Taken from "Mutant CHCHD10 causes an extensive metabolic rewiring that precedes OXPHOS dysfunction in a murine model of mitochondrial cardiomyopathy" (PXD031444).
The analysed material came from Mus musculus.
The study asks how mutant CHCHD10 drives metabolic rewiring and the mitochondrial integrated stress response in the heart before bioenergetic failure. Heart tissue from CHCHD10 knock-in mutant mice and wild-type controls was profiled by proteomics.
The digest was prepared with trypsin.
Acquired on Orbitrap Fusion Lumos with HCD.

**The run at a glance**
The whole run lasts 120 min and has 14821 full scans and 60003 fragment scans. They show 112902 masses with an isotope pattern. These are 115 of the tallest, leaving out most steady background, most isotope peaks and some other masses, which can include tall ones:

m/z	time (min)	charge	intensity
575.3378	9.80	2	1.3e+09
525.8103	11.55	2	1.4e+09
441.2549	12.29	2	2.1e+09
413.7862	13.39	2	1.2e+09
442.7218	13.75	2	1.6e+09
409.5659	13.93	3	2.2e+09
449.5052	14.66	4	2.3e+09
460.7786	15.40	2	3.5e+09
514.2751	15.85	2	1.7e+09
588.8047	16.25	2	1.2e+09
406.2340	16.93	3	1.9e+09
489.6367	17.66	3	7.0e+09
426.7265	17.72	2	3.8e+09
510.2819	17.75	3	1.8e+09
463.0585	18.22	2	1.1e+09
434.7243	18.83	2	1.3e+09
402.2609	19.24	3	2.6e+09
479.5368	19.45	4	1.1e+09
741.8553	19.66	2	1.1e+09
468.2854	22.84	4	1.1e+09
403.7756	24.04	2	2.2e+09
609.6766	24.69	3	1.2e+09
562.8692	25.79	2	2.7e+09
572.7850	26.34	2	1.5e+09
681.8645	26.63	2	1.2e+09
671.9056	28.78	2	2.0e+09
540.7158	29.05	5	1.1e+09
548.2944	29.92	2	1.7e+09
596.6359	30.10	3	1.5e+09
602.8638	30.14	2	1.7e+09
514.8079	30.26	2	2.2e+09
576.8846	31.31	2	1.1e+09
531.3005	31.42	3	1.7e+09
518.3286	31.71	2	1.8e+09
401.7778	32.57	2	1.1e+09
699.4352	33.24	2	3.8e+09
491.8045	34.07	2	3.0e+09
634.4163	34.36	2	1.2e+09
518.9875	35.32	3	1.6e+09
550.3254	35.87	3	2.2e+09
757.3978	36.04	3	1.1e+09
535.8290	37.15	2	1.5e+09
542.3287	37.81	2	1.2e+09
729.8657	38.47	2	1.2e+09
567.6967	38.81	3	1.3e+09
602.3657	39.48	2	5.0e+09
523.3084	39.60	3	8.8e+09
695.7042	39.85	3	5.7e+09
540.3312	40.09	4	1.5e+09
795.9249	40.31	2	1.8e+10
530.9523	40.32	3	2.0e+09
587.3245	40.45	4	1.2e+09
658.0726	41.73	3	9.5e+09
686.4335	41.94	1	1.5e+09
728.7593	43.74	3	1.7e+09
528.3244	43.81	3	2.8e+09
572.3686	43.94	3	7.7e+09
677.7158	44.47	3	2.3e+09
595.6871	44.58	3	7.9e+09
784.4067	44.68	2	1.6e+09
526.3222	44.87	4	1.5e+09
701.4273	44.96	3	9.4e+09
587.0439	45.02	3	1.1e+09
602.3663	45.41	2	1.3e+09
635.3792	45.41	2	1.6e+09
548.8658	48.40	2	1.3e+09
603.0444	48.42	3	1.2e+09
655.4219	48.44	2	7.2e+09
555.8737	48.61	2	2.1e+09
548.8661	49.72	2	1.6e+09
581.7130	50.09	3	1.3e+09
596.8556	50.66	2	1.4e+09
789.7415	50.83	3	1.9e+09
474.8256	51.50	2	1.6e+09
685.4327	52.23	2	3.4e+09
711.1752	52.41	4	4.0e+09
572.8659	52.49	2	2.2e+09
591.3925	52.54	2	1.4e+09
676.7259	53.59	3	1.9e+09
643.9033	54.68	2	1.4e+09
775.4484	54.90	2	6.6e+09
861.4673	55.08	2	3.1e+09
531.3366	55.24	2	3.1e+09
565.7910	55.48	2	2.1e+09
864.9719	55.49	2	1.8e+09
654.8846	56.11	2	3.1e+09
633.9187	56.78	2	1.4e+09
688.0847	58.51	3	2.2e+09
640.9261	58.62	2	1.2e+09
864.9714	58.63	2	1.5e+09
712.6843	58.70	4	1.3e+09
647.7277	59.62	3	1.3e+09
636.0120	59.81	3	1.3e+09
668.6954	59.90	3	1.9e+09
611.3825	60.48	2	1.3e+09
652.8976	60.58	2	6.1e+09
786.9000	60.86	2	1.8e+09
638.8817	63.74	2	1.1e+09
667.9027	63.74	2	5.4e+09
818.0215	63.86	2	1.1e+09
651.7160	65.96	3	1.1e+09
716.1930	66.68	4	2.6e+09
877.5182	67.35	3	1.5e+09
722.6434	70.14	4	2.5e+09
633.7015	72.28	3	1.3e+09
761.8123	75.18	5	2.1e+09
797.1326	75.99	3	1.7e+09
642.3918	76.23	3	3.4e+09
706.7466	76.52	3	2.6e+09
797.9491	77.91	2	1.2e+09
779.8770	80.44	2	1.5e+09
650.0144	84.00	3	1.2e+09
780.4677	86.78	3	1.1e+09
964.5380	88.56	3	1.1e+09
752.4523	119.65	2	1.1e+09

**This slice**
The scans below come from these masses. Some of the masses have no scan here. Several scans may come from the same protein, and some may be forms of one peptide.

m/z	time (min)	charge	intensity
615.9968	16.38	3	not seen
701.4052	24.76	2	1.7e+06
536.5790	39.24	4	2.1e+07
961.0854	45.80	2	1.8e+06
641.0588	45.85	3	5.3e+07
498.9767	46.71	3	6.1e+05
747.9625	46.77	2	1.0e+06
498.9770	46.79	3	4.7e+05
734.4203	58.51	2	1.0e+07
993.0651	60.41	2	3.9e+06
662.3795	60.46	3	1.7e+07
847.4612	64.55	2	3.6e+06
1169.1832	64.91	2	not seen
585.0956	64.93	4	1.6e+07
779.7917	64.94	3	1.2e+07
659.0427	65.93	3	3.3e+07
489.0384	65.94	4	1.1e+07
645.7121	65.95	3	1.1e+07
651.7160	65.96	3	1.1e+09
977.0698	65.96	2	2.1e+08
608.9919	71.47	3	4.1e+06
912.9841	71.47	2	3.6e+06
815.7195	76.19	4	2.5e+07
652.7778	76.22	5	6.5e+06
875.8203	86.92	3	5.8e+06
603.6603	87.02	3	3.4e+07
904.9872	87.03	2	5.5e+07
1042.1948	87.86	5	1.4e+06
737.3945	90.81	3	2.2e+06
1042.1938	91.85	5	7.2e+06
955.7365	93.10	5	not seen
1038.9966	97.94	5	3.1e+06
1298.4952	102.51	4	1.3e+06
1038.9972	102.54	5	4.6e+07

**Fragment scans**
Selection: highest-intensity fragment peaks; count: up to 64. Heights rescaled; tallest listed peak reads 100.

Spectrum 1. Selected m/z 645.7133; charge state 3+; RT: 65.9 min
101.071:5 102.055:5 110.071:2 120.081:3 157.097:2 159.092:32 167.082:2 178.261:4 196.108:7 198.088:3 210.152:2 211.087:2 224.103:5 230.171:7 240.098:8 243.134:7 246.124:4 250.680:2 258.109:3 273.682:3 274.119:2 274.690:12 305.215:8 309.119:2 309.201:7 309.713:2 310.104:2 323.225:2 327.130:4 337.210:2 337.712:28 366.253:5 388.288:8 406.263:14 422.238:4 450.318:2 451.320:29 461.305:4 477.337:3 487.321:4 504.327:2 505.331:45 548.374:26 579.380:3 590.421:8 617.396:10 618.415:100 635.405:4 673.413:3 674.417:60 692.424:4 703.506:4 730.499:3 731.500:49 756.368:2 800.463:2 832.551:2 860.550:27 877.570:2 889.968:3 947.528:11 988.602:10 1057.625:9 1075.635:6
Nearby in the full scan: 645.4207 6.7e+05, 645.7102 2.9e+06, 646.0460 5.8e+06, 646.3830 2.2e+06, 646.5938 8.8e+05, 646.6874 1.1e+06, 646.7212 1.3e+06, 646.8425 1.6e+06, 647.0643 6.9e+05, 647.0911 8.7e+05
Fragment matches: none
Peptide candidates: not identified

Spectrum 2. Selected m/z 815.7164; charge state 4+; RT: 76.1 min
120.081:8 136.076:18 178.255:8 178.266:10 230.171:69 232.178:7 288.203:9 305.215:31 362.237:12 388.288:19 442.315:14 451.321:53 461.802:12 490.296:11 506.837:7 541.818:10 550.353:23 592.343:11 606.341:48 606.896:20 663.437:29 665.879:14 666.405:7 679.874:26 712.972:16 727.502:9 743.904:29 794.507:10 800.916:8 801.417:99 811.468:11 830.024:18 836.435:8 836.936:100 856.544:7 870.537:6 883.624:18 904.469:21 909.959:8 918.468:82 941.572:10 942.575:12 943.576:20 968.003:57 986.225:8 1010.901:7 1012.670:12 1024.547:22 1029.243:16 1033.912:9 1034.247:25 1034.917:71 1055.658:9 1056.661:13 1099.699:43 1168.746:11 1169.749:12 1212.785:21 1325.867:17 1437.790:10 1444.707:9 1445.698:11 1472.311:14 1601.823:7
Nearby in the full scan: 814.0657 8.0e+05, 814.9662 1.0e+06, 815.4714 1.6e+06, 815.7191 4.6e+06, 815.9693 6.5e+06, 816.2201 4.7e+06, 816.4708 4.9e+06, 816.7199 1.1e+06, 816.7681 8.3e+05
Fragment matches:
y1	451.321
y2	883.624
y2++	442.315
y3	1012.670
y3++	506.837
y4	1099.699
y4++	550.353
y5	1212.785
y5++	606.896
y6	1325.867
y6++	663.437
y7++	712.972
y8++	794.507
y9++	830.024
b1	362.237
b2	490.296
b3++	461.802
b4++	541.818
b5++	606.341
b6++	679.874
b7++	743.904
b8	1601.823
b8++	801.417
b9++	836.936
b10++	918.468
b11++	968.003
b12++	1024.547
b10-NH3++	909.959
parent-NH3++++	811.468
imm F	120.081
imm Y	136.076
cleaved tag	305.215
Peptide candidates:
* (+304.21)-GQK(+304.21)C(+57.02)EFQDAYVLLSEK(+304.21)K(+304.21) [99%]
Protein: 60 kDa heat shock protein, mitochondrial (Hspd1, P63038)

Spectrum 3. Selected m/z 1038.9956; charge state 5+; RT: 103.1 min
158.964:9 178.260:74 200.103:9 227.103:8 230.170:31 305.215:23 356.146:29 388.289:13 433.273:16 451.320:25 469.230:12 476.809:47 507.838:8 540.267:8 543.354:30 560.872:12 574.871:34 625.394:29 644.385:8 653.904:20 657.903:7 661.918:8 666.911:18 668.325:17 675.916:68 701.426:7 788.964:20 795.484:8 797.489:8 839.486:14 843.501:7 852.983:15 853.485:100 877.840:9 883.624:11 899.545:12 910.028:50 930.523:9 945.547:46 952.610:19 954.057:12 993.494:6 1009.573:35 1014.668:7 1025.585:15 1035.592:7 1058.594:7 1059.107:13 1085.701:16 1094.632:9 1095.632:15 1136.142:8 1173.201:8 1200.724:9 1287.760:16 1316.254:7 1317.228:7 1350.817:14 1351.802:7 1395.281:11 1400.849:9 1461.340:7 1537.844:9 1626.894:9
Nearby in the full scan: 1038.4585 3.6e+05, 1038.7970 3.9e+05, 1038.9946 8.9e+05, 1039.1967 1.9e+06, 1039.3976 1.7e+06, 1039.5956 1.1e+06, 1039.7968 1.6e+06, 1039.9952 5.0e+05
Fragment matches:
y1	451.320
y2	883.624
y3	1014.668
y3++	507.838
y4	1085.701
y4++	543.354
y5	1200.724
y6	1287.760
y6++	644.385
y7	1400.849
y11++	899.545
y13++	1173.201
y16++	1316.254
y16+++	877.840
y18++	1395.281
y18+++	930.523
y21+++	1025.585
y22+++	1058.594
b1	433.273
b3	952.610
b3++	476.809
b5++	574.871
b6++	625.394
b7	1350.817
b7++	675.916
b9++	788.964
b10++	853.485
b11++	910.028
b12++	945.547
b13++	1009.573
b14++	1059.107
b15++	1094.632
b7-H2O++	666.911
b16-H2O++	1136.142
parent-NH3^5	1035.592
internal AQ	200.103
internal PE	227.103
internal PEE	356.146
internal PEEI	469.230
internal PEEIA	540.267
internal PEEIAQ	668.325
cleaved tag	305.215
Peptide candidates:
* (+304.21)-QSK(+304.21)PVTTPEEIAQVATISANGDK(+304.21)DIGNIISDAMK(+304.21)K(+304.21) [99%]
Protein: 60 kDa heat shock protein, mitochondrial (Hspd1, P63038)

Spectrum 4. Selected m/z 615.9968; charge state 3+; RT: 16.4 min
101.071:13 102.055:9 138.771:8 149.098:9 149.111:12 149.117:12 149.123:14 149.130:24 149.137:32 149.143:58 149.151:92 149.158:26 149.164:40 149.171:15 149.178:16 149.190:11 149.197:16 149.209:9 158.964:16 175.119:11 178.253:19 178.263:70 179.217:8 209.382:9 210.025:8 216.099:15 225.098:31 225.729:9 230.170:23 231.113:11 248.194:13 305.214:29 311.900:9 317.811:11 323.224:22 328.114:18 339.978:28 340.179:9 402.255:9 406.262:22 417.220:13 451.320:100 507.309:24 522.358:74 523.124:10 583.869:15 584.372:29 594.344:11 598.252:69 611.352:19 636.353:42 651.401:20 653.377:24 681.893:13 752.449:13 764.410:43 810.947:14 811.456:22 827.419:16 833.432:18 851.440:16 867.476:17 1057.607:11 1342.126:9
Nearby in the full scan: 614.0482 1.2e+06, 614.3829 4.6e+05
Fragment matches:
y1	451.320
y2	522.358
y3	651.401
y4	752.449
y5	867.476
b1	406.262
b2	507.309
b3	636.353
b4	764.410
b5	851.440
b5-H2O	833.432
imm Q	101.071
imm E	102.055
cleaved tag	305.214
Peptide candidates:
* (+304.21)-TTEQSQDTEAK(+304.21) [99%]
Protein: Ras and Rab interactor 3 (Rin3, P59729)

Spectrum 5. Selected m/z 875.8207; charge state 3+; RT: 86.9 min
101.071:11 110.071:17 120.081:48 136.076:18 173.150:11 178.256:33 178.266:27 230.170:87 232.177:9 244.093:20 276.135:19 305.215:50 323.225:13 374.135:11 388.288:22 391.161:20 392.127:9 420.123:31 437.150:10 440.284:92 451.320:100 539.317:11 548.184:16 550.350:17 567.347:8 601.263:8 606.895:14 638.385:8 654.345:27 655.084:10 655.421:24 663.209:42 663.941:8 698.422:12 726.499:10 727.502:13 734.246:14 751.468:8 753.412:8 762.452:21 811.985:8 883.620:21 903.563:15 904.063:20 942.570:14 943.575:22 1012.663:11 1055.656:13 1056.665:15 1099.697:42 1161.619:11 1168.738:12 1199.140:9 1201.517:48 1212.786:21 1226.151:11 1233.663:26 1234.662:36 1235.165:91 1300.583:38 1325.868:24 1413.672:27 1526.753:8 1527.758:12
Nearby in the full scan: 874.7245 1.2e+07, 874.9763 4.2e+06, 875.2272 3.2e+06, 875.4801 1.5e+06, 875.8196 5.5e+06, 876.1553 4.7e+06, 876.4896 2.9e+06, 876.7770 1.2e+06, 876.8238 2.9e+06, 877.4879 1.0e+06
Compared with scan 2, this peptide measures about 634.40 Da lighter. The peaks in common include that scan's y1, y2, y3, y4, y4++, y5, y5++ and y6.
Fragment matches:
y1	451.320
y2	883.620
y3	1012.663
y4	1099.697
y4++	550.350
y5	1212.786
y5++	606.895
y6	1325.868
b7	1201.517
b8	1300.583
b9	1413.672
b10	1526.753
internal FQ(-17.03)D	374.135
imm F	120.081
imm Y	136.076
cleaved tag	305.215
b10 M+1	1527.758
Peptide candidates:
* (+304.21)-C(+57.02)EFQ(-17.03)DAYVLLSEK(+304.21)K(+304.21) [65%]
* something else [35%]
Protein: 60 kDa heat shock protein, mitochondrial (Hspd1, P63038), if the peptide is right

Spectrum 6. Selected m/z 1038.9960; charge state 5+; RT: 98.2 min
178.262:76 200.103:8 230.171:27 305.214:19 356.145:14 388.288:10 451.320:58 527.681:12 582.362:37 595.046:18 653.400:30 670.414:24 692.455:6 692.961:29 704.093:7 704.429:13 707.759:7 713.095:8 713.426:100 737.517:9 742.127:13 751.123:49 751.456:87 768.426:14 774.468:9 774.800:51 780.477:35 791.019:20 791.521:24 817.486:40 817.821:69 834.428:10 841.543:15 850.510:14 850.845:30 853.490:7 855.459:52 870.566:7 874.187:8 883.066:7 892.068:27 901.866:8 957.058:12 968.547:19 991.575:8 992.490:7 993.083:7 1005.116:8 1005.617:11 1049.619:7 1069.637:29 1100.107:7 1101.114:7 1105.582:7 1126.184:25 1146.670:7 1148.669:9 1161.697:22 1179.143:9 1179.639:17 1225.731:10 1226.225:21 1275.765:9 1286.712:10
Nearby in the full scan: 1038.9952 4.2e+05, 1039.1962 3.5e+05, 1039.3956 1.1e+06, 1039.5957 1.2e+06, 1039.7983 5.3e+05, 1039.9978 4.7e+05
Fragment matches:
y1	451.320
y2	582.362
y3	653.400
y4	768.426
y5	855.459
y6	968.547
y12++	957.058
y15++	1100.107
y17++	1179.143
b1	737.517
b4++	692.961
b6++	791.019
b6+++	527.681
b7++	841.543
b8++	892.068
b8+++	595.046
b10++	1005.116
b10+++	670.414
b11++	1069.637
b11+++	713.426
b12++	1126.184
b12+++	751.123
b13++	1161.697
b13+++	774.800
b14++	1225.731
b14+++	817.486
b15+++	850.510
b16+++	874.187
b8-H2O++	883.066
internal AQ	200.103
internal PEE	356.145
cleaved tag	305.214
b12+++ M+1	751.456
b6++ M+1	791.521
b14+++ M+1	817.821
b15+++ M+1	850.845
b10++ M+1	1005.617
y17++ M+1	1179.639
b14++ M+1	1226.225
Peptide candidates:
* (+304.21)-K(+304.21)QSK(+304.21)PVTTPEEIAQVATISANGDK(+304.21)DIGNIISDAMK(+304.21) [99%]
Protein: 60 kDa heat shock protein, mitochondrial (Hspd1, P63038)

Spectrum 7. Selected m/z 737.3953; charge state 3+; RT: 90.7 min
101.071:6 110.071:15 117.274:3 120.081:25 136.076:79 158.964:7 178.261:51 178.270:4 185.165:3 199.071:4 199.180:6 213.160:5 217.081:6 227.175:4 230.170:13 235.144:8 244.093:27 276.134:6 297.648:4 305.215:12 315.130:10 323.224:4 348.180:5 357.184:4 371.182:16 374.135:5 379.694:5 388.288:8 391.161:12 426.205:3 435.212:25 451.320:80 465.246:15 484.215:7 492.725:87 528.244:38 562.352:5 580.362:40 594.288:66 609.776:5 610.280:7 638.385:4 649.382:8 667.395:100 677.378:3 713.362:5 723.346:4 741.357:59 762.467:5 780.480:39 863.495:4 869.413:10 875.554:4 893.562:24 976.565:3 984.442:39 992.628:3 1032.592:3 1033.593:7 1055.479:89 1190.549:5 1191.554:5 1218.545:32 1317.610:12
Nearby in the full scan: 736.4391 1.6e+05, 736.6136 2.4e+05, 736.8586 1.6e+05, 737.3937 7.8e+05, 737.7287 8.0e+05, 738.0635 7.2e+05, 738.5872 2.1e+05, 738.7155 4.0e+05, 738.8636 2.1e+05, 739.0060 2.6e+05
Fragment matches:
y1	451.320
y2	580.362
y3	667.395
y4	780.480
y5	893.562
y6	992.628
b1	465.246
b2	594.288
b3	741.357
b4	869.413
b5	984.442
b6	1055.479
b7	1218.545
b8	1317.610
y2-H2O	562.352
y3-H2O	649.382
y4-H2O	762.467
y5-H2O	875.554
b3-H2O	723.346
a3	713.362
a7	1190.549
internal VL-CO	185.165
internal SE-H2O	199.071
internal LL-CO	199.180
internal VL	213.160
internal SE	217.081
internal LL	227.175
internal QD	244.093
internal FQ	276.134
internal QDA	315.130
internal FQD	391.161
imm Q	101.071
imm F	120.081
imm Y	136.076
cleaved tag	305.215
a7 M+1	1191.554
Peptide candidates:
* (+304.21)-C(+57.02)EFQDAYVLLSEK(+304.21) [99%]
Protein: 60 kDa heat shock protein, mitochondrial (Hspd1, P63038)

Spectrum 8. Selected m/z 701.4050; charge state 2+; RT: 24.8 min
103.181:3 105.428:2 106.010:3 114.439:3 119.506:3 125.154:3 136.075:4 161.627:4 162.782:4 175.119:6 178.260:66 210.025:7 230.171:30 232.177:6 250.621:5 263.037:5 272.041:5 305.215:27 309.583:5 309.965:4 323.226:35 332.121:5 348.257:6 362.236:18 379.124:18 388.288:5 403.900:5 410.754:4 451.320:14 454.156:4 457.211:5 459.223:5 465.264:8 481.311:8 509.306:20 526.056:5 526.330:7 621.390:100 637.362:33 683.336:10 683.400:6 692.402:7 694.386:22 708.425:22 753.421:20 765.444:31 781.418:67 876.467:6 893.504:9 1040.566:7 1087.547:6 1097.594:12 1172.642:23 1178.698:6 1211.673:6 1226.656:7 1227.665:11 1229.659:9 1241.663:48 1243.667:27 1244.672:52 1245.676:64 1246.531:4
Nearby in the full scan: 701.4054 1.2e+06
Fragment matches:
y1	451.320
y3	621.390
y4	708.425
y5	765.444
y6	893.504
y7	1040.566
b1	362.236
b2	509.306
b3	637.362
b4	694.386
b5	781.418
a2	481.311
a5	753.421
parent-H2O++	692.402
cleaved tag	305.215
Peptide candidates:
* (+304.21)-GFQGSP(+15.99)GK(+304.21) [70%]
* something else [30%]
Protein: Ficolin-1 (Fcn1, O70165), if the peptide is right

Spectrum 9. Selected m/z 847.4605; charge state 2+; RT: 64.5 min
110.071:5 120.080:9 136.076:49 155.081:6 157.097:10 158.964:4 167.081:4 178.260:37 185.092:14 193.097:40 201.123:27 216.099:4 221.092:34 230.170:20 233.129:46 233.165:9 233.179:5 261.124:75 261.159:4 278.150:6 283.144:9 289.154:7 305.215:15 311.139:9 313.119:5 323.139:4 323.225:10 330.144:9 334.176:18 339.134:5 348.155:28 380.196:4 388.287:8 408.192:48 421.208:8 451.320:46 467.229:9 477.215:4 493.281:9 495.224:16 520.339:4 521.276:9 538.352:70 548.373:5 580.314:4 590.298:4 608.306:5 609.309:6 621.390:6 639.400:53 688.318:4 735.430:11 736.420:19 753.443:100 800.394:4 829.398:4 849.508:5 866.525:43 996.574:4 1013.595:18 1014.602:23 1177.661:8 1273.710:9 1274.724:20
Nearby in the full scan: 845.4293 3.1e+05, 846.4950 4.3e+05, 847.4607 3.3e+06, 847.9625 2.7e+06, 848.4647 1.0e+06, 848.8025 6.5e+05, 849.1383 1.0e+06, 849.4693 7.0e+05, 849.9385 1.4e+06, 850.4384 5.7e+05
Fragment matches:
y1	451.320
y2	538.352
y3	639.400
y4	753.443
y5	866.525
y6	1013.595
y8	1273.710
b2	221.092
b3	334.176
b4	421.208
y2-H2O	520.339
y3-H2O	621.390
y4-H2O	735.430
y4-NH3	736.420
y5-NH3	849.508
y6-NH3	996.574
y7-NH3++	580.314
a2	193.097
internal SP-CO	157.097
internal SP-H2O	167.081
internal SP	185.092
internal IS	201.123
internal NT	216.099
internal PY-CO	233.129
internal FI-CO	233.165
internal PY	261.124
internal FI	261.159
internal YF-CO	283.144
internal YF	311.139
internal SPY-H2O	330.144
internal SPY	348.155
internal PYF	408.192
internal SPYF	495.224
internal PYFI	521.276
imm F	120.080
imm Y	136.076
cleaved tag	305.215
y6 M+1	1014.602
Peptide candidates:
* GYISPYFINTSK(+304.21) [99%]
Protein: 60 kDa heat shock protein, mitochondrial (Hspd1, P63038)

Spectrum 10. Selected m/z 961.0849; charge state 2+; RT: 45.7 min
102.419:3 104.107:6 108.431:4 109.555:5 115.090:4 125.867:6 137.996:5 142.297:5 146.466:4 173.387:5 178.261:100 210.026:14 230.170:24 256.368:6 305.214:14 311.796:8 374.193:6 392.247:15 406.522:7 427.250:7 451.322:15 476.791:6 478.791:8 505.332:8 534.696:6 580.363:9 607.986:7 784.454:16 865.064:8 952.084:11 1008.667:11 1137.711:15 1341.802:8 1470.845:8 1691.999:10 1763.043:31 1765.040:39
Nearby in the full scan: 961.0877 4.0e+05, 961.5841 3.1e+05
Fragment matches:
y1	451.322
y2	580.363
y4	784.454
b1	392.247
b2	505.332
b4	1008.667
b5	1137.711
b7	1341.802
b8	1470.845
parent-H2O++	952.084
cleaved tag	305.214
Peptide candidates:
* (+304.21)-SIAK(+304.21)EGFEK(+304.21) [99%]
Protein: 60 kDa heat shock protein, mitochondrial (Hspd1, P63038)

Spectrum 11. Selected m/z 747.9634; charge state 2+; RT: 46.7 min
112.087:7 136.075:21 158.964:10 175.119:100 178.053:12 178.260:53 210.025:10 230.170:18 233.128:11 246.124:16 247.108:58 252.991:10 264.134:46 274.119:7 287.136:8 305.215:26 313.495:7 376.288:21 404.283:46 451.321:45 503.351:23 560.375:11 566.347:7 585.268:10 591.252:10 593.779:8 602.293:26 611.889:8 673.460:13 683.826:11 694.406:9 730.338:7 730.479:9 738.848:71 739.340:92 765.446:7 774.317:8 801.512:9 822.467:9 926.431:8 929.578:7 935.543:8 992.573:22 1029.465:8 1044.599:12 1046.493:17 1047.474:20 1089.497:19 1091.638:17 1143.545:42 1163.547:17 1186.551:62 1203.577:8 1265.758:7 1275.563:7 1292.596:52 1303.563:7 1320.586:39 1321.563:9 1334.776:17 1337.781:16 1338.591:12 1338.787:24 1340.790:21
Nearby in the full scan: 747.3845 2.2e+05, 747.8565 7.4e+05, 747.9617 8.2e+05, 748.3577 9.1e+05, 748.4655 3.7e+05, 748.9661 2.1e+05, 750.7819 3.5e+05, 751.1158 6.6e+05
Fragment matches:
y1	451.321
y2	566.347
y3	694.406
y4	765.446
y5	822.467
y6	935.543
y7	992.573
y8	1091.638
b1	404.283
b2	503.351
b3	560.375
b4	673.460
b5	730.479
b6	801.512
b7	929.578
b8	1044.599
a1	376.288
cleaved tag	305.215
Peptide candidates:
* (+304.21)-VVGLGAQDK(+304.21) [99%]
Protein: Ficolin-1 (Fcn1, O70165)

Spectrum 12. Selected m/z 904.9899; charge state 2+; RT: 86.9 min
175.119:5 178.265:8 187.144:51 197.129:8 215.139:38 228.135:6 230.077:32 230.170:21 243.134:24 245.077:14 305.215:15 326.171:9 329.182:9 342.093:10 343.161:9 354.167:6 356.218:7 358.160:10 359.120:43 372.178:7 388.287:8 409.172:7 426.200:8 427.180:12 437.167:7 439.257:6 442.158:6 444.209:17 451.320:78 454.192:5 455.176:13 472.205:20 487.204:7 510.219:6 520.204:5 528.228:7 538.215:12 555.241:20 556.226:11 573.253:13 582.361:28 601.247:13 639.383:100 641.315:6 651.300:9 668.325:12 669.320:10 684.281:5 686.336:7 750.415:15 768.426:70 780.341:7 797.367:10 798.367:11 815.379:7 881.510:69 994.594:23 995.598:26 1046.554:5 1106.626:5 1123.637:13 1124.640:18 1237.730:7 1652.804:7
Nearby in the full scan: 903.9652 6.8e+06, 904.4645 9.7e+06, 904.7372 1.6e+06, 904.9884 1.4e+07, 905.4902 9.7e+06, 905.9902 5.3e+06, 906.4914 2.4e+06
Fragment matches:
y1	451.320
y2	582.361
y3	639.383
y4	768.426
y5	881.510
y6	994.594
y7	1123.637
b2	215.139
b3	329.182
b4	444.209
b5	573.253
b6	686.336
b7	815.379
y4-H2O	750.415
b2-H2O	197.129
b4-H2O	426.200
b4-NH3	427.180
b5-H2O	555.241
b5-NH3	556.226
b6-H2O	668.325
b7-H2O	797.367
a2	187.144
internal LN	228.135
internal ND	230.077
internal EL	243.134
internal DE	245.077
internal LND	343.161
internal ELE-H2O	354.167
internal LEI	356.218
internal DEL	358.160
internal NDE	359.120
internal ELE	372.178
internal LNDE	472.205
internal DELE	487.204
cleaved tag	305.215
y6 M+1	995.598
y7 M+1	1124.640
Peptide candidates:
* TLNDELEIIEGMK(+304.21) [99%]
Protein: 60 kDa heat shock protein, mitochondrial (Hspd1, P63038)

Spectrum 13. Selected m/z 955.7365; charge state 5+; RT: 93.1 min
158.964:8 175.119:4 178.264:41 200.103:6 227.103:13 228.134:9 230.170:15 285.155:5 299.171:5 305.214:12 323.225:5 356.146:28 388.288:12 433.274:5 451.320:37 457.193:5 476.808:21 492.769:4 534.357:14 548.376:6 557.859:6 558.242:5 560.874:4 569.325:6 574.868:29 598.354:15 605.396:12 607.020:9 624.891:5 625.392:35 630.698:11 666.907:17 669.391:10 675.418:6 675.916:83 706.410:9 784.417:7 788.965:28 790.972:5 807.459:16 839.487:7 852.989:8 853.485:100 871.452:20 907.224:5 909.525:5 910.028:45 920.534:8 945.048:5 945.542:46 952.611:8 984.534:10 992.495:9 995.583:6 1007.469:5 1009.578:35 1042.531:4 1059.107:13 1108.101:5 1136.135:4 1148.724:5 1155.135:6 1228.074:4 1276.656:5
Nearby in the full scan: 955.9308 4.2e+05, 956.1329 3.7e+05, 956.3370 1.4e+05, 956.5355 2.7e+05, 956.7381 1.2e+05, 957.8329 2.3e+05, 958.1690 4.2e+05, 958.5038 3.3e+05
Relative to scan 3, the neutral mass is about 416.30 Da lighter. The peaks in common include that scan's b7++, b9++, b10++, b11++, b12++, b13++, b14++ and y1. Shifted by that mass, divided by the ion's charge: that scan's y4 to 669.391 (y3 here), y5 to 784.417 (y4 here), y6 to 871.452 (y5 here), y7 to 984.534 (y6 here), y16++ to 1108.101 (y15++ here).
Fragment matches:
y1	451.320
y2	598.354
y3	669.391
y4	784.417
y5	871.452
y6	984.534
y6++	492.769
y15++	1108.101
b1	433.274
b3	952.611
b3++	476.808
b5	1148.724
b5++	574.868
b6++	625.392
b7++	675.916
b9++	788.965
b10++	853.485
b11++	910.028
b12++	945.542
b13++	1009.578
b14++	1059.107
y2-CH4SO	534.357
y3-CH4SO	605.396
y5-CH4SO	807.459
y6-CH4SO	920.534
b7-H2O++	666.907
b16-H2O++	1136.135
internal AQ	200.103
internal PE	227.103
internal QV	228.134
internal IGN	285.155
internal AQV	299.171
internal PEE	356.146
internal TPEE	457.193
cleaved tag	305.214
Peptide candidates:
* (+304.21)-QSK(+304.21)PVTTPEEIAQVATISANGDK(+304.21)DIGNIISDAM(+15.99)K(+304.21) [99%]
Protein: 60 kDa heat shock protein, mitochondrial (Hspd1, P63038)

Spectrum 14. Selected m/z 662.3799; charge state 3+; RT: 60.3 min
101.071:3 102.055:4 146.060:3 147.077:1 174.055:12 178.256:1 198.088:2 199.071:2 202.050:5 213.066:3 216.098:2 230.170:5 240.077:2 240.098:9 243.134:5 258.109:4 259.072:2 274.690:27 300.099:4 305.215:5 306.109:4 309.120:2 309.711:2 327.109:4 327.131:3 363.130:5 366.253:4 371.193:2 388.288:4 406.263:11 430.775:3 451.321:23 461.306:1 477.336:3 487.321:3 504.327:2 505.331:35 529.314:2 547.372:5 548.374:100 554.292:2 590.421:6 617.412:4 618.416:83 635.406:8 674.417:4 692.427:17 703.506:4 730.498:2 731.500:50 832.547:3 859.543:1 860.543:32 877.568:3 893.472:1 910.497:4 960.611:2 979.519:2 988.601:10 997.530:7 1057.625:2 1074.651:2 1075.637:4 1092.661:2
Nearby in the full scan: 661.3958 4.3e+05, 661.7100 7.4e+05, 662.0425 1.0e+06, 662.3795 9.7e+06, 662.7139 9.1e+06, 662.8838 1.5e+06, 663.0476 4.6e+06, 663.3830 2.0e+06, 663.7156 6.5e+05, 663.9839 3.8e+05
Fragment matches:
y1	451.321
y2	548.374
y2++	274.690
y3	635.406
y4	692.427
y5	910.497
y6	997.530
b1	406.263
b2	505.331
b3	618.416
b4	731.500
b5	860.543
b6	988.601
b7	1075.637
y4-H2O	674.417
y5-NH3	893.472
y6-H2O	979.519
y7-H2O++	554.292
b2-H2O	487.321
b7-H2O	1057.625
a2	477.336
a3	590.421
a4	703.506
a5	832.547
a6	960.611
internal QS-H2O	198.088
internal QS	216.098
internal EQ-H2O	240.098
internal IE	243.134
internal EQ	258.109
internal SW(+31.99)	306.109
internal SW(+31.99)G	363.130
internal IEQ	371.193
imm Q	101.071
imm E	102.055
cleaved tag	305.215
Peptide candidates:
* (+304.21)-TVIIEQSW(+31.99)GSPK(+304.21) [90%]
Protein: 60 kDa heat shock protein, mitochondrial (Hspd1, P63038)

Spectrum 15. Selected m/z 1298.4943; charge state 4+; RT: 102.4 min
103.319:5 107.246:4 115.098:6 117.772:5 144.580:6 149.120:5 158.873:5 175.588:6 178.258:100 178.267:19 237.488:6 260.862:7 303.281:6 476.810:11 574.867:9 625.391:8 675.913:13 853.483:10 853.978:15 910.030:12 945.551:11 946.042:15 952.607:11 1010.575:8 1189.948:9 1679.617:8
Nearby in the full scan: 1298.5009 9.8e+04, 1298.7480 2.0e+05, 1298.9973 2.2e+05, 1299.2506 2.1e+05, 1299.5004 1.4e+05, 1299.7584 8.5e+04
The same neutral mass as scan 3, in a different charge state. Shared peaks include scan 3's b3, b3++, b5++, b6++, b7++, b10++, b11++ and b12++.
Fragment matches:
b3	952.607
b3++	476.810
b5++	574.867
b6++	625.391
b7++	675.913
b10++	853.483
b11++	910.030
b12++	945.551
b10++ M+1	853.978
Peptide candidates:
* (+304.21)-QSK(+304.21)PVTTPEEIAQVATISANGDK(+304.21)DIGNIISDAMK(+304.21)K(+304.21) [60%]
* something else [40%]
Protein: 60 kDa heat shock protein, mitochondrial (Hspd1, P63038), if the peptide is right

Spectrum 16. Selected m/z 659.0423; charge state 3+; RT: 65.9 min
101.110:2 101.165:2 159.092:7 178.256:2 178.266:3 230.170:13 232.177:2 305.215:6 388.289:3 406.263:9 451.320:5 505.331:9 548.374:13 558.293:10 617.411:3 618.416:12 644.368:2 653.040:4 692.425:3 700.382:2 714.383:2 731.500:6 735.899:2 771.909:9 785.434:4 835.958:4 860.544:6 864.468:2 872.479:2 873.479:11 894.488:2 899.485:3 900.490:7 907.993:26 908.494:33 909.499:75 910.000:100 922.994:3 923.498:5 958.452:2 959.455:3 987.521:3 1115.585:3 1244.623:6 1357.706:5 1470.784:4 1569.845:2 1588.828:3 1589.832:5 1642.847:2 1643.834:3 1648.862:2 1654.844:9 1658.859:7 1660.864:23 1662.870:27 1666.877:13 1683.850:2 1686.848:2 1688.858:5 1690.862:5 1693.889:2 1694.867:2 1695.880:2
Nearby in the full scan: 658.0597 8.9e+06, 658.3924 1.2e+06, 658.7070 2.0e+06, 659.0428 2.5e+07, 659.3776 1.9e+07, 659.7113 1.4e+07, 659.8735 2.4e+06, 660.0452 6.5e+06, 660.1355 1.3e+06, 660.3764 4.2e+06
Fragment matches: none
Peptide candidates: none found

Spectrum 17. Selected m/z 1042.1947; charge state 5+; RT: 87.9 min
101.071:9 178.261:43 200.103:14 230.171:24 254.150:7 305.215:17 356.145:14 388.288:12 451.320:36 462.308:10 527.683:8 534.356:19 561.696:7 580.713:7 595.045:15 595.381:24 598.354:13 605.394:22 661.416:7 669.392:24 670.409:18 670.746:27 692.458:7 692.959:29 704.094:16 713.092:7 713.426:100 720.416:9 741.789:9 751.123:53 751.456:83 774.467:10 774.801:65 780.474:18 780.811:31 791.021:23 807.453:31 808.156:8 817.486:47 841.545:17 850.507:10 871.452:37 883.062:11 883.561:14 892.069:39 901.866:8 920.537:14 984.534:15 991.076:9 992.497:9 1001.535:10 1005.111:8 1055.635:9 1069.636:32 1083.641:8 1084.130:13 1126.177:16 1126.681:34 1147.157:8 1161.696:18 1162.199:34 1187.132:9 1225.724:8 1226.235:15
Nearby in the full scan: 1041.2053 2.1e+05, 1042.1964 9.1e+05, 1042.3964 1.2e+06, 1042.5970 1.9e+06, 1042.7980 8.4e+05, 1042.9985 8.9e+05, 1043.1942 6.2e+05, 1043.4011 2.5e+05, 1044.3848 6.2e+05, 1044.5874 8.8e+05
Relative to scan 6, the neutral mass is about 15.99 Da heavier. Shared peaks include scan 6's b12++, b12+++, b13++, b13+++, b14++, b14+++, b15+++ and y1. Shifted by that mass, divided by the ion's charge: that scan's y2 to 598.354, y3 to 669.392, y5 to 871.452, y6 to 984.534, y17++ to 1187.132.
Fragment matches:
y1	451.320
y2	598.354
y3	669.392
y5	871.452
y6	984.534
y17++	1187.132
b4++	692.959
b4+++	462.308
b6++	791.021
b6+++	527.683
b7++	841.545
b8++	892.069
b8+++	595.045
b10++	1005.111
b10+++	670.409
b11++	1069.636
b11+++	713.426
b12++	1126.177
b12+++	751.123
b13++	1161.696
b13+++	774.801
b14++	1225.724
b14+++	817.486
b15+++	850.507
y2-CH4SO	534.356
y3-CH4SO	605.394
y4-CH4SO	720.416
y5-CH4SO	807.453
y6-CH4SO	920.537
b8-H2O++	883.062
b8-NH3++	883.561
internal AQ	200.103
internal PEE	356.145
internal K(+304.21)DI	661.416
imm Q	101.071
cleaved tag	305.215
b8+++ M+1	595.381
b10+++ M+1	670.746
b12+++ M+1	751.456
b12++ M+1	1126.681
b13++ M+1	1162.199
b14++ M+1	1226.235
Peptide candidates:
* (+304.21)-K(+304.21)QSK(+304.21)PVTTPEEIAQVATISANGDK(+304.21)DIGNIISDAM(+15.99)K(+304.21) [90%]
Protein: 60 kDa heat shock protein, mitochondrial (Hspd1, P63038)

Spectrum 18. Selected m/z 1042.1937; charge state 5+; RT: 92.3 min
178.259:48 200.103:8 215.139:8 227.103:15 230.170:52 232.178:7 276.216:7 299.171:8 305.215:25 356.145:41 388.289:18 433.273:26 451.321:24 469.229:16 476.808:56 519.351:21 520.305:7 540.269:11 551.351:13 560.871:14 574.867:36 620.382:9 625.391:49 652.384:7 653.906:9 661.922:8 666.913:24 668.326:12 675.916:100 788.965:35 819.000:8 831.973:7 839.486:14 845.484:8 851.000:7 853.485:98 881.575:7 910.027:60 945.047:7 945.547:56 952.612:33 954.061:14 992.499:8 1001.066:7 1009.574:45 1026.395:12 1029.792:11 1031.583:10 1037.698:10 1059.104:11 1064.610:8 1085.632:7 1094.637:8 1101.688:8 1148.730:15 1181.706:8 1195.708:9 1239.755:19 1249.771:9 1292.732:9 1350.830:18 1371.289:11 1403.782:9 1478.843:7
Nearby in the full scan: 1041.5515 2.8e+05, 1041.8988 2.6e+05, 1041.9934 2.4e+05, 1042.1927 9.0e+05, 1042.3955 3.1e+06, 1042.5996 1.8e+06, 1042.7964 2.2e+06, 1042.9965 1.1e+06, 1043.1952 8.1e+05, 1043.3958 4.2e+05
Relative to scan 3, the neutral mass is about 15.99 Da heavier. Recurring here: scan 3's b9++, b10++, b11++, b12++, b13++, b14++, b15++ and y1. Moved by the same mass, divided by the ion's charge: that scan's y4 to 1101.688, y4++ to 551.351, y6++ to 652.384.
Fragment matches:
y1	451.321
y4	1101.688
y4++	551.351
y6++	652.384
y10++	851.000
b1	433.273
b2	520.305
b3	952.612
b3++	476.808
b5	1148.730
b5++	574.867
b6	1249.771
b6++	625.391
b7	1350.830
b7++	675.916
b9++	788.965
b10++	853.485
b11++	910.027
b12++	945.547
b13++	1009.574
b14++	1059.104
b15++	1094.637
y4-CH4SO	1037.698
y4-CH4SO++	519.351
y6-CH4SO	1239.755
y6-CH4SO++	620.382
y10-CH4SO++	819.000
b7-H2O++	666.913
b13-NH3++	1001.066
b15-H2O++	1085.632
internal AQ	200.103
internal TI	215.139
internal PE	227.103
internal AQV	299.171
internal PEE	356.145
internal PEEI	469.229
internal PEEIA	540.269
internal PEEIAQ	668.326
cleaved tag	305.215
Peptide candidates:
* (+304.21)-QSK(+304.21)PVTTPEEIAQVATISANGDK(+304.21)DIGNIISDAM(+15.99)K(+304.21)K(+304.21) [99%]
Protein: 60 kDa heat shock protein, mitochondrial (Hspd1, P63038)

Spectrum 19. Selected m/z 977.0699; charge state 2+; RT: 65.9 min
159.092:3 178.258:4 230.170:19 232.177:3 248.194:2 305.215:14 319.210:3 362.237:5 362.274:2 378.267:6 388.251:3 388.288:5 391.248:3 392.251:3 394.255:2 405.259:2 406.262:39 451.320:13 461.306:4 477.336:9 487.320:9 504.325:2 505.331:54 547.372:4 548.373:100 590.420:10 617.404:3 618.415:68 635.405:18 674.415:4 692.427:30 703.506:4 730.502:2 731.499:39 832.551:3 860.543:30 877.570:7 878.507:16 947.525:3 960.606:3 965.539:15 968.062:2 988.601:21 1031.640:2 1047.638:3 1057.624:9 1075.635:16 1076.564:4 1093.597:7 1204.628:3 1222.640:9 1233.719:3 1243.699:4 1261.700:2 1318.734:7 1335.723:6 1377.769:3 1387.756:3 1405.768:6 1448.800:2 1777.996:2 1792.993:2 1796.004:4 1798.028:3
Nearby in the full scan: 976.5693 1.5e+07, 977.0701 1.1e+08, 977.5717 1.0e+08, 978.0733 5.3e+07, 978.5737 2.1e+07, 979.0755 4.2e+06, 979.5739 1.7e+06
Compared with scan 14, the neutral mass is about 31.99 Da lighter. Recurring here: scan 14's b4, b5, b6, b7, y1, y2, y3 and y4. Moved by the same mass: that scan's y5 to 878.507, y6 to 965.539.
Fragment matches:
y1	451.320
y2	548.373
y3	635.405
y4	692.427
y5	878.507
y6	965.539
y7	1093.597
y8	1222.640
y9	1335.723
y10	1448.800
b1	406.262
b2	505.331
b3	618.415
b4	731.499
b5	860.543
b6	988.601
b7	1075.635
b9	1318.734
b10	1405.768
y4-H2O	674.415
y6-H2O	947.525
y7-NH3	1076.564
y8-H2O	1204.628
b2-H2O	487.320
b7-H2O	1057.624
b8-H2O	1243.699
b10-H2O	1387.756
a1	378.267
a2	477.336
a3	590.420
a4	703.506
a5	832.551
a6	960.606
a7	1047.638
a10	1377.769
parent-H2O++	968.062
imm W	159.092
cleaved tag	305.215
Peptide candidates:
* (+304.21)-TVIIEQSWGSPK(+304.21) [99%]
Protein: 60 kDa heat shock protein, mitochondrial (Hspd1, P63038)

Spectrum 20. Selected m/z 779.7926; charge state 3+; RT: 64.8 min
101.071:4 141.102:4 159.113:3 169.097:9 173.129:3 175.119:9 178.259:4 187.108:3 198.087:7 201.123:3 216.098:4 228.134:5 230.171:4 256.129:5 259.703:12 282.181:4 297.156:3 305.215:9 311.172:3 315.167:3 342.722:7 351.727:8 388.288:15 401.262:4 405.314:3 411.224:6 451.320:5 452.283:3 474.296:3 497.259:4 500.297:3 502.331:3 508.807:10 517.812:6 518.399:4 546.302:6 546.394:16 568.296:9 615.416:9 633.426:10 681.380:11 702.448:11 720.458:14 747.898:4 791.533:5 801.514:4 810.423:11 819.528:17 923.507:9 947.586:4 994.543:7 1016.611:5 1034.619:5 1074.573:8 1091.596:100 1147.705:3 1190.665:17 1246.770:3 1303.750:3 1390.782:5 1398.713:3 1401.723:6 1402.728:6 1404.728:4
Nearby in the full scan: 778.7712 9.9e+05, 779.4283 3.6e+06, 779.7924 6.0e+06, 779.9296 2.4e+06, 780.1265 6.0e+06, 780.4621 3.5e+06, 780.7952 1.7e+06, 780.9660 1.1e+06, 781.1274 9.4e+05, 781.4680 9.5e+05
Fragment matches:
y1	175.119
y4	497.259
y5	568.296
y6	681.380
y7	810.423
y8	923.507
y9	994.543
y10	1091.596
y10++	546.302
y11	1190.665
y12	1303.750
y13	1390.782
b2	546.394
b3	633.426
b4	720.458
b5	819.528
b6	947.586
b6++	474.296
b7	1034.619
b7++	517.812
b8	1147.705
b9	1246.770
y10-NH3	1074.573
b3-H2O	615.416
b4-H2O	702.448
b4-H2O++	351.727
b5-H2O	801.514
b5-H2O++	401.262
b7-H2O	1016.611
b7-H2O++	508.807
a1	405.314
a2	518.399
a5	791.533
internal PA-CO	141.102
internal SV-CO	159.113
internal PA	169.097
internal IS-CO	173.129
internal SV	187.108
internal QS-H2O	198.087
internal IS	201.123
internal QS	216.098
internal VQ	228.134
internal PAL	282.181
internal SVQ-H2O	297.156
internal SVQ	315.167
internal PALE	411.224
imm Q	101.071
cleaved tag	305.215
Peptide candidates:
* K(+304.21)ISSVQSIVPALEIANAHR [98%]
Protein: 60 kDa heat shock protein, mitochondrial (Hspd1, P63038)

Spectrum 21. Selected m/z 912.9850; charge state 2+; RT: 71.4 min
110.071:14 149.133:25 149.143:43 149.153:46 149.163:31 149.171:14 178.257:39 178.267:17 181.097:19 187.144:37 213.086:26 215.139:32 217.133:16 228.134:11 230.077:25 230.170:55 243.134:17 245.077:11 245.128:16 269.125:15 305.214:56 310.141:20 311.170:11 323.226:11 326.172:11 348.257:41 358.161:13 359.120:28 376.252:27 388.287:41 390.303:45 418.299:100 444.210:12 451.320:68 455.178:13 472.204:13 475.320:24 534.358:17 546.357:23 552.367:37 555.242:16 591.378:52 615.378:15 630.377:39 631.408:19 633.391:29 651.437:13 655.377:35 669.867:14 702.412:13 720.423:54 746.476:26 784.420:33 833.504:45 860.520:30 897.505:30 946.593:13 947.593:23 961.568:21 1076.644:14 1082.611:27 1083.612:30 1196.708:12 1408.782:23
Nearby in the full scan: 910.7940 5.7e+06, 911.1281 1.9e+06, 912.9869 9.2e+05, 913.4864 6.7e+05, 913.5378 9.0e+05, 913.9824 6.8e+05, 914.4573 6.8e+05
Against scan 12, the neutral mass is about 15.99 Da heavier. Recurring here: scan 12's b2, b4 and y1. Moved by the same mass: that scan's y3 to 655.377, y4 to 784.420, y5 to 897.505.
Fragment matches:
y1	451.320
y3	655.377
y4	784.420
y5	897.505
b2	215.139
b4	444.210
y2-CH4SO	534.358
y3-CH4SO	591.378
y4-CH4SO	720.423
y5-CH4SO	833.504
y6-CH4SO	946.593
b3-H2O	311.170
b5-H2O	555.242
a2	187.144
cleaved tag	305.214
Peptide candidates:
* TLNDELEIIEGM(+15.99)K(+304.21) [99%]
Protein: 60 kDa heat shock protein, mitochondrial (Hspd1, P63038)

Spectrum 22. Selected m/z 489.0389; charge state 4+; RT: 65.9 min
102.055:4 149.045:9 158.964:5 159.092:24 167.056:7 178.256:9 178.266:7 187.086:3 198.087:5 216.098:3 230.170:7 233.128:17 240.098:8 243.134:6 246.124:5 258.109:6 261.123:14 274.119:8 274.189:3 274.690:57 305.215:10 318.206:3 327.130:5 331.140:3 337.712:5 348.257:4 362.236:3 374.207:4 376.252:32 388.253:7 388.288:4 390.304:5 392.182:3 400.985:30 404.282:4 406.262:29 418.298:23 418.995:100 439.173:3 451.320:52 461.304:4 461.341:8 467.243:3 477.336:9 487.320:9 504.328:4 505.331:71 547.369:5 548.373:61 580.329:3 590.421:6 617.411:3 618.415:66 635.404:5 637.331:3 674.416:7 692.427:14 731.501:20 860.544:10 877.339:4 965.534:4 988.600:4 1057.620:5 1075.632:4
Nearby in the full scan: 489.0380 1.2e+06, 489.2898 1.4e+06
The same neutral mass as scan 19, in a different charge state and at about the same time. The peaks in common include that scan's b5, b6, b7, y1, y2, y3, y4 and y6.
Fragment matches:
y1	451.320
y2	548.373
y2++	274.690
y3	635.404
y3++	318.206
y4	692.427
y6	965.534
b1	406.262
b2	505.331
b3	618.415
b4	731.501
b5	860.544
b6	988.600
b7	1075.632
y4-H2O	674.416
y4-H2O++	337.712
b2-H2O	487.320
b7-H2O	1057.620
a2	477.336
a3	590.421
internal QS-H2O	198.087
internal QS	216.098
internal EQ-H2O	240.098
internal IE	243.134
internal SW-CO	246.124
internal EQ	258.109
internal SW	274.119
internal SWG	331.140
imm E	102.055
imm W	159.092
cleaved tag	305.215
Peptide candidates:
* (+304.21)-TVIIEQSWGSPK(+304.21) [99%]
Protein: 60 kDa heat shock protein, mitochondrial (Hspd1, P63038)

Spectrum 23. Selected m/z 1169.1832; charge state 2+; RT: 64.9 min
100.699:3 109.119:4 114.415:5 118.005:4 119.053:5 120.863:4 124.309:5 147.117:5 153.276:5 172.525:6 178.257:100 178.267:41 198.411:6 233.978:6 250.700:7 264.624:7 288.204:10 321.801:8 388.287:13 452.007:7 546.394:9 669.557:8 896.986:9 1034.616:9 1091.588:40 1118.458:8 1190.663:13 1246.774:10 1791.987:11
Fragment matches:
y10	1091.588
y11	1190.663
y17	1791.987
b2	546.394
b7	1034.616
b9	1246.774
Peptide candidates:
* K(+304.21)ISSVQSIVPALEIANAHR [30%]
* (+304.21)-KISSVQSIVPALEIANAHR [30%]
* something else [40%]
The fragments leave the site open.
Protein: 60 kDa heat shock protein, mitochondrial (Hspd1, P63038), if the peptide is right

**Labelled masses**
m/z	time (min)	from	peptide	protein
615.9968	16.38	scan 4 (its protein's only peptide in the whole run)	(+304.21)-TTEQSQDTEAK(+304.21)	Rin3 (rests on one peptide)
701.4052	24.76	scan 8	(+304.21)-GFQGSP(+15.99)GK(+304.21) (uncertain)	Fcn1, if the peptide is right
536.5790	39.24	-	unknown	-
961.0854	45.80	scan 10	(+304.21)-SIAK(+304.21)EGFEK(+304.21)	Hspd1
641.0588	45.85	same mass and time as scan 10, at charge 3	(+304.21)-SIAK(+304.21)EGFEK(+304.21)	Hspd1
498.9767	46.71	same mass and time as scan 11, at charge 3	(+304.21)-VVGLGAQDK(+304.21)	Fcn1
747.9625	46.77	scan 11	(+304.21)-VVGLGAQDK(+304.21)	Fcn1
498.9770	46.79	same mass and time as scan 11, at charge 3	(+304.21)-VVGLGAQDK(+304.21)	Fcn1
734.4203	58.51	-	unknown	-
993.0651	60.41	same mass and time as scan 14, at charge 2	(+304.21)-TVIIEQSW(+31.99)GSPK(+304.21)	Hspd1
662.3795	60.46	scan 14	(+304.21)-TVIIEQSW(+31.99)GSPK(+304.21)	Hspd1
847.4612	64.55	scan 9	GYISPYFINTSK(+304.21)	Hspd1
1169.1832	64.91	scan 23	K(+304.21)ISSVQSIVPALEIANAHR (only a guess)	Hspd1, if the peptide is right
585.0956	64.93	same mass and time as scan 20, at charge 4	K(+304.21)ISSVQSIVPALEIANAHR	Hspd1
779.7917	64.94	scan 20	K(+304.21)ISSVQSIVPALEIANAHR	Hspd1
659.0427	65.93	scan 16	unknown	-
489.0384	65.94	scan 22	(+304.21)-TVIIEQSWGSPK(+304.21)	Hspd1
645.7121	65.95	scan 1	unknown	-
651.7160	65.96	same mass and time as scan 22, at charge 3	(+304.21)-TVIIEQSWGSPK(+304.21)	Hspd1
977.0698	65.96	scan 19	(+304.21)-TVIIEQSWGSPK(+304.21)	Hspd1
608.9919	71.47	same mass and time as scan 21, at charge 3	TLNDELEIIEGM(+15.99)K(+304.21)	Hspd1
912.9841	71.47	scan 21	TLNDELEIIEGM(+15.99)K(+304.21)	Hspd1
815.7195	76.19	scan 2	(+304.21)-GQK(+304.21)C(+57.02)EFQDAYVLLSEK(+304.21)K(+304.21)	Hspd1
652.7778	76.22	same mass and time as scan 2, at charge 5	(+304.21)-GQK(+304.21)C(+57.02)EFQDAYVLLSEK(+304.21)K(+304.21)	Hspd1
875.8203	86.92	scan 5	(+304.21)-C(+57.02)EFQ(-17.03)DAYVLLSEK(+304.21)K(+304.21) (uncertain)	Hspd1, if the peptide is right
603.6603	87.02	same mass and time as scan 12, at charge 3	TLNDELEIIEGMK(+304.21)	Hspd1
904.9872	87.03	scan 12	TLNDELEIIEGMK(+304.21)	Hspd1
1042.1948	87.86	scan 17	(+304.21)-K(+304.21)QSK(+304.21)PVTTPEEIAQVATISANGDK(+304.21)DIGNIISDAM(+15.99)K(+304.21)	Hspd1
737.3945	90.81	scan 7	(+304.21)-C(+57.02)EFQDAYVLLSEK(+304.21)	Hspd1
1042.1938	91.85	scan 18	(+304.21)-QSK(+304.21)PVTTPEEIAQVATISANGDK(+304.21)DIGNIISDAM(+15.99)K(+304.21)K(+304.21)	Hspd1
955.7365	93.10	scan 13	(+304.21)-QSK(+304.21)PVTTPEEIAQVATISANGDK(+304.21)DIGNIISDAM(+15.99)K(+304.21)	Hspd1
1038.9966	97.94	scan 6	(+304.21)-K(+304.21)QSK(+304.21)PVTTPEEIAQVATISANGDK(+304.21)DIGNIISDAMK(+304.21)	Hspd1
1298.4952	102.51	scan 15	(+304.21)-QSK(+304.21)PVTTPEEIAQVATISANGDK(+304.21)DIGNIISDAMK(+304.21)K(+304.21) (uncertain)	Hspd1, if the peptide is right
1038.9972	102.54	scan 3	(+304.21)-QSK(+304.21)PVTTPEEIAQVATISANGDK(+304.21)DIGNIISDAMK(+304.21)K(+304.21)	Hspd1

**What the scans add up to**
- Scans 2, 3, 6, 7, 9, 10, 12, 13, 14, 17, 18, 19, 20, 21 and 22: 10 peptides of 60 kDa heat shock protein, mitochondrial (Hspd1, P63038). These scans cover residues 61-72, 122-130, 157-192, 206-218 and 222-268 of its 573 residues. Scans 5, 15 and 23 may belong here too.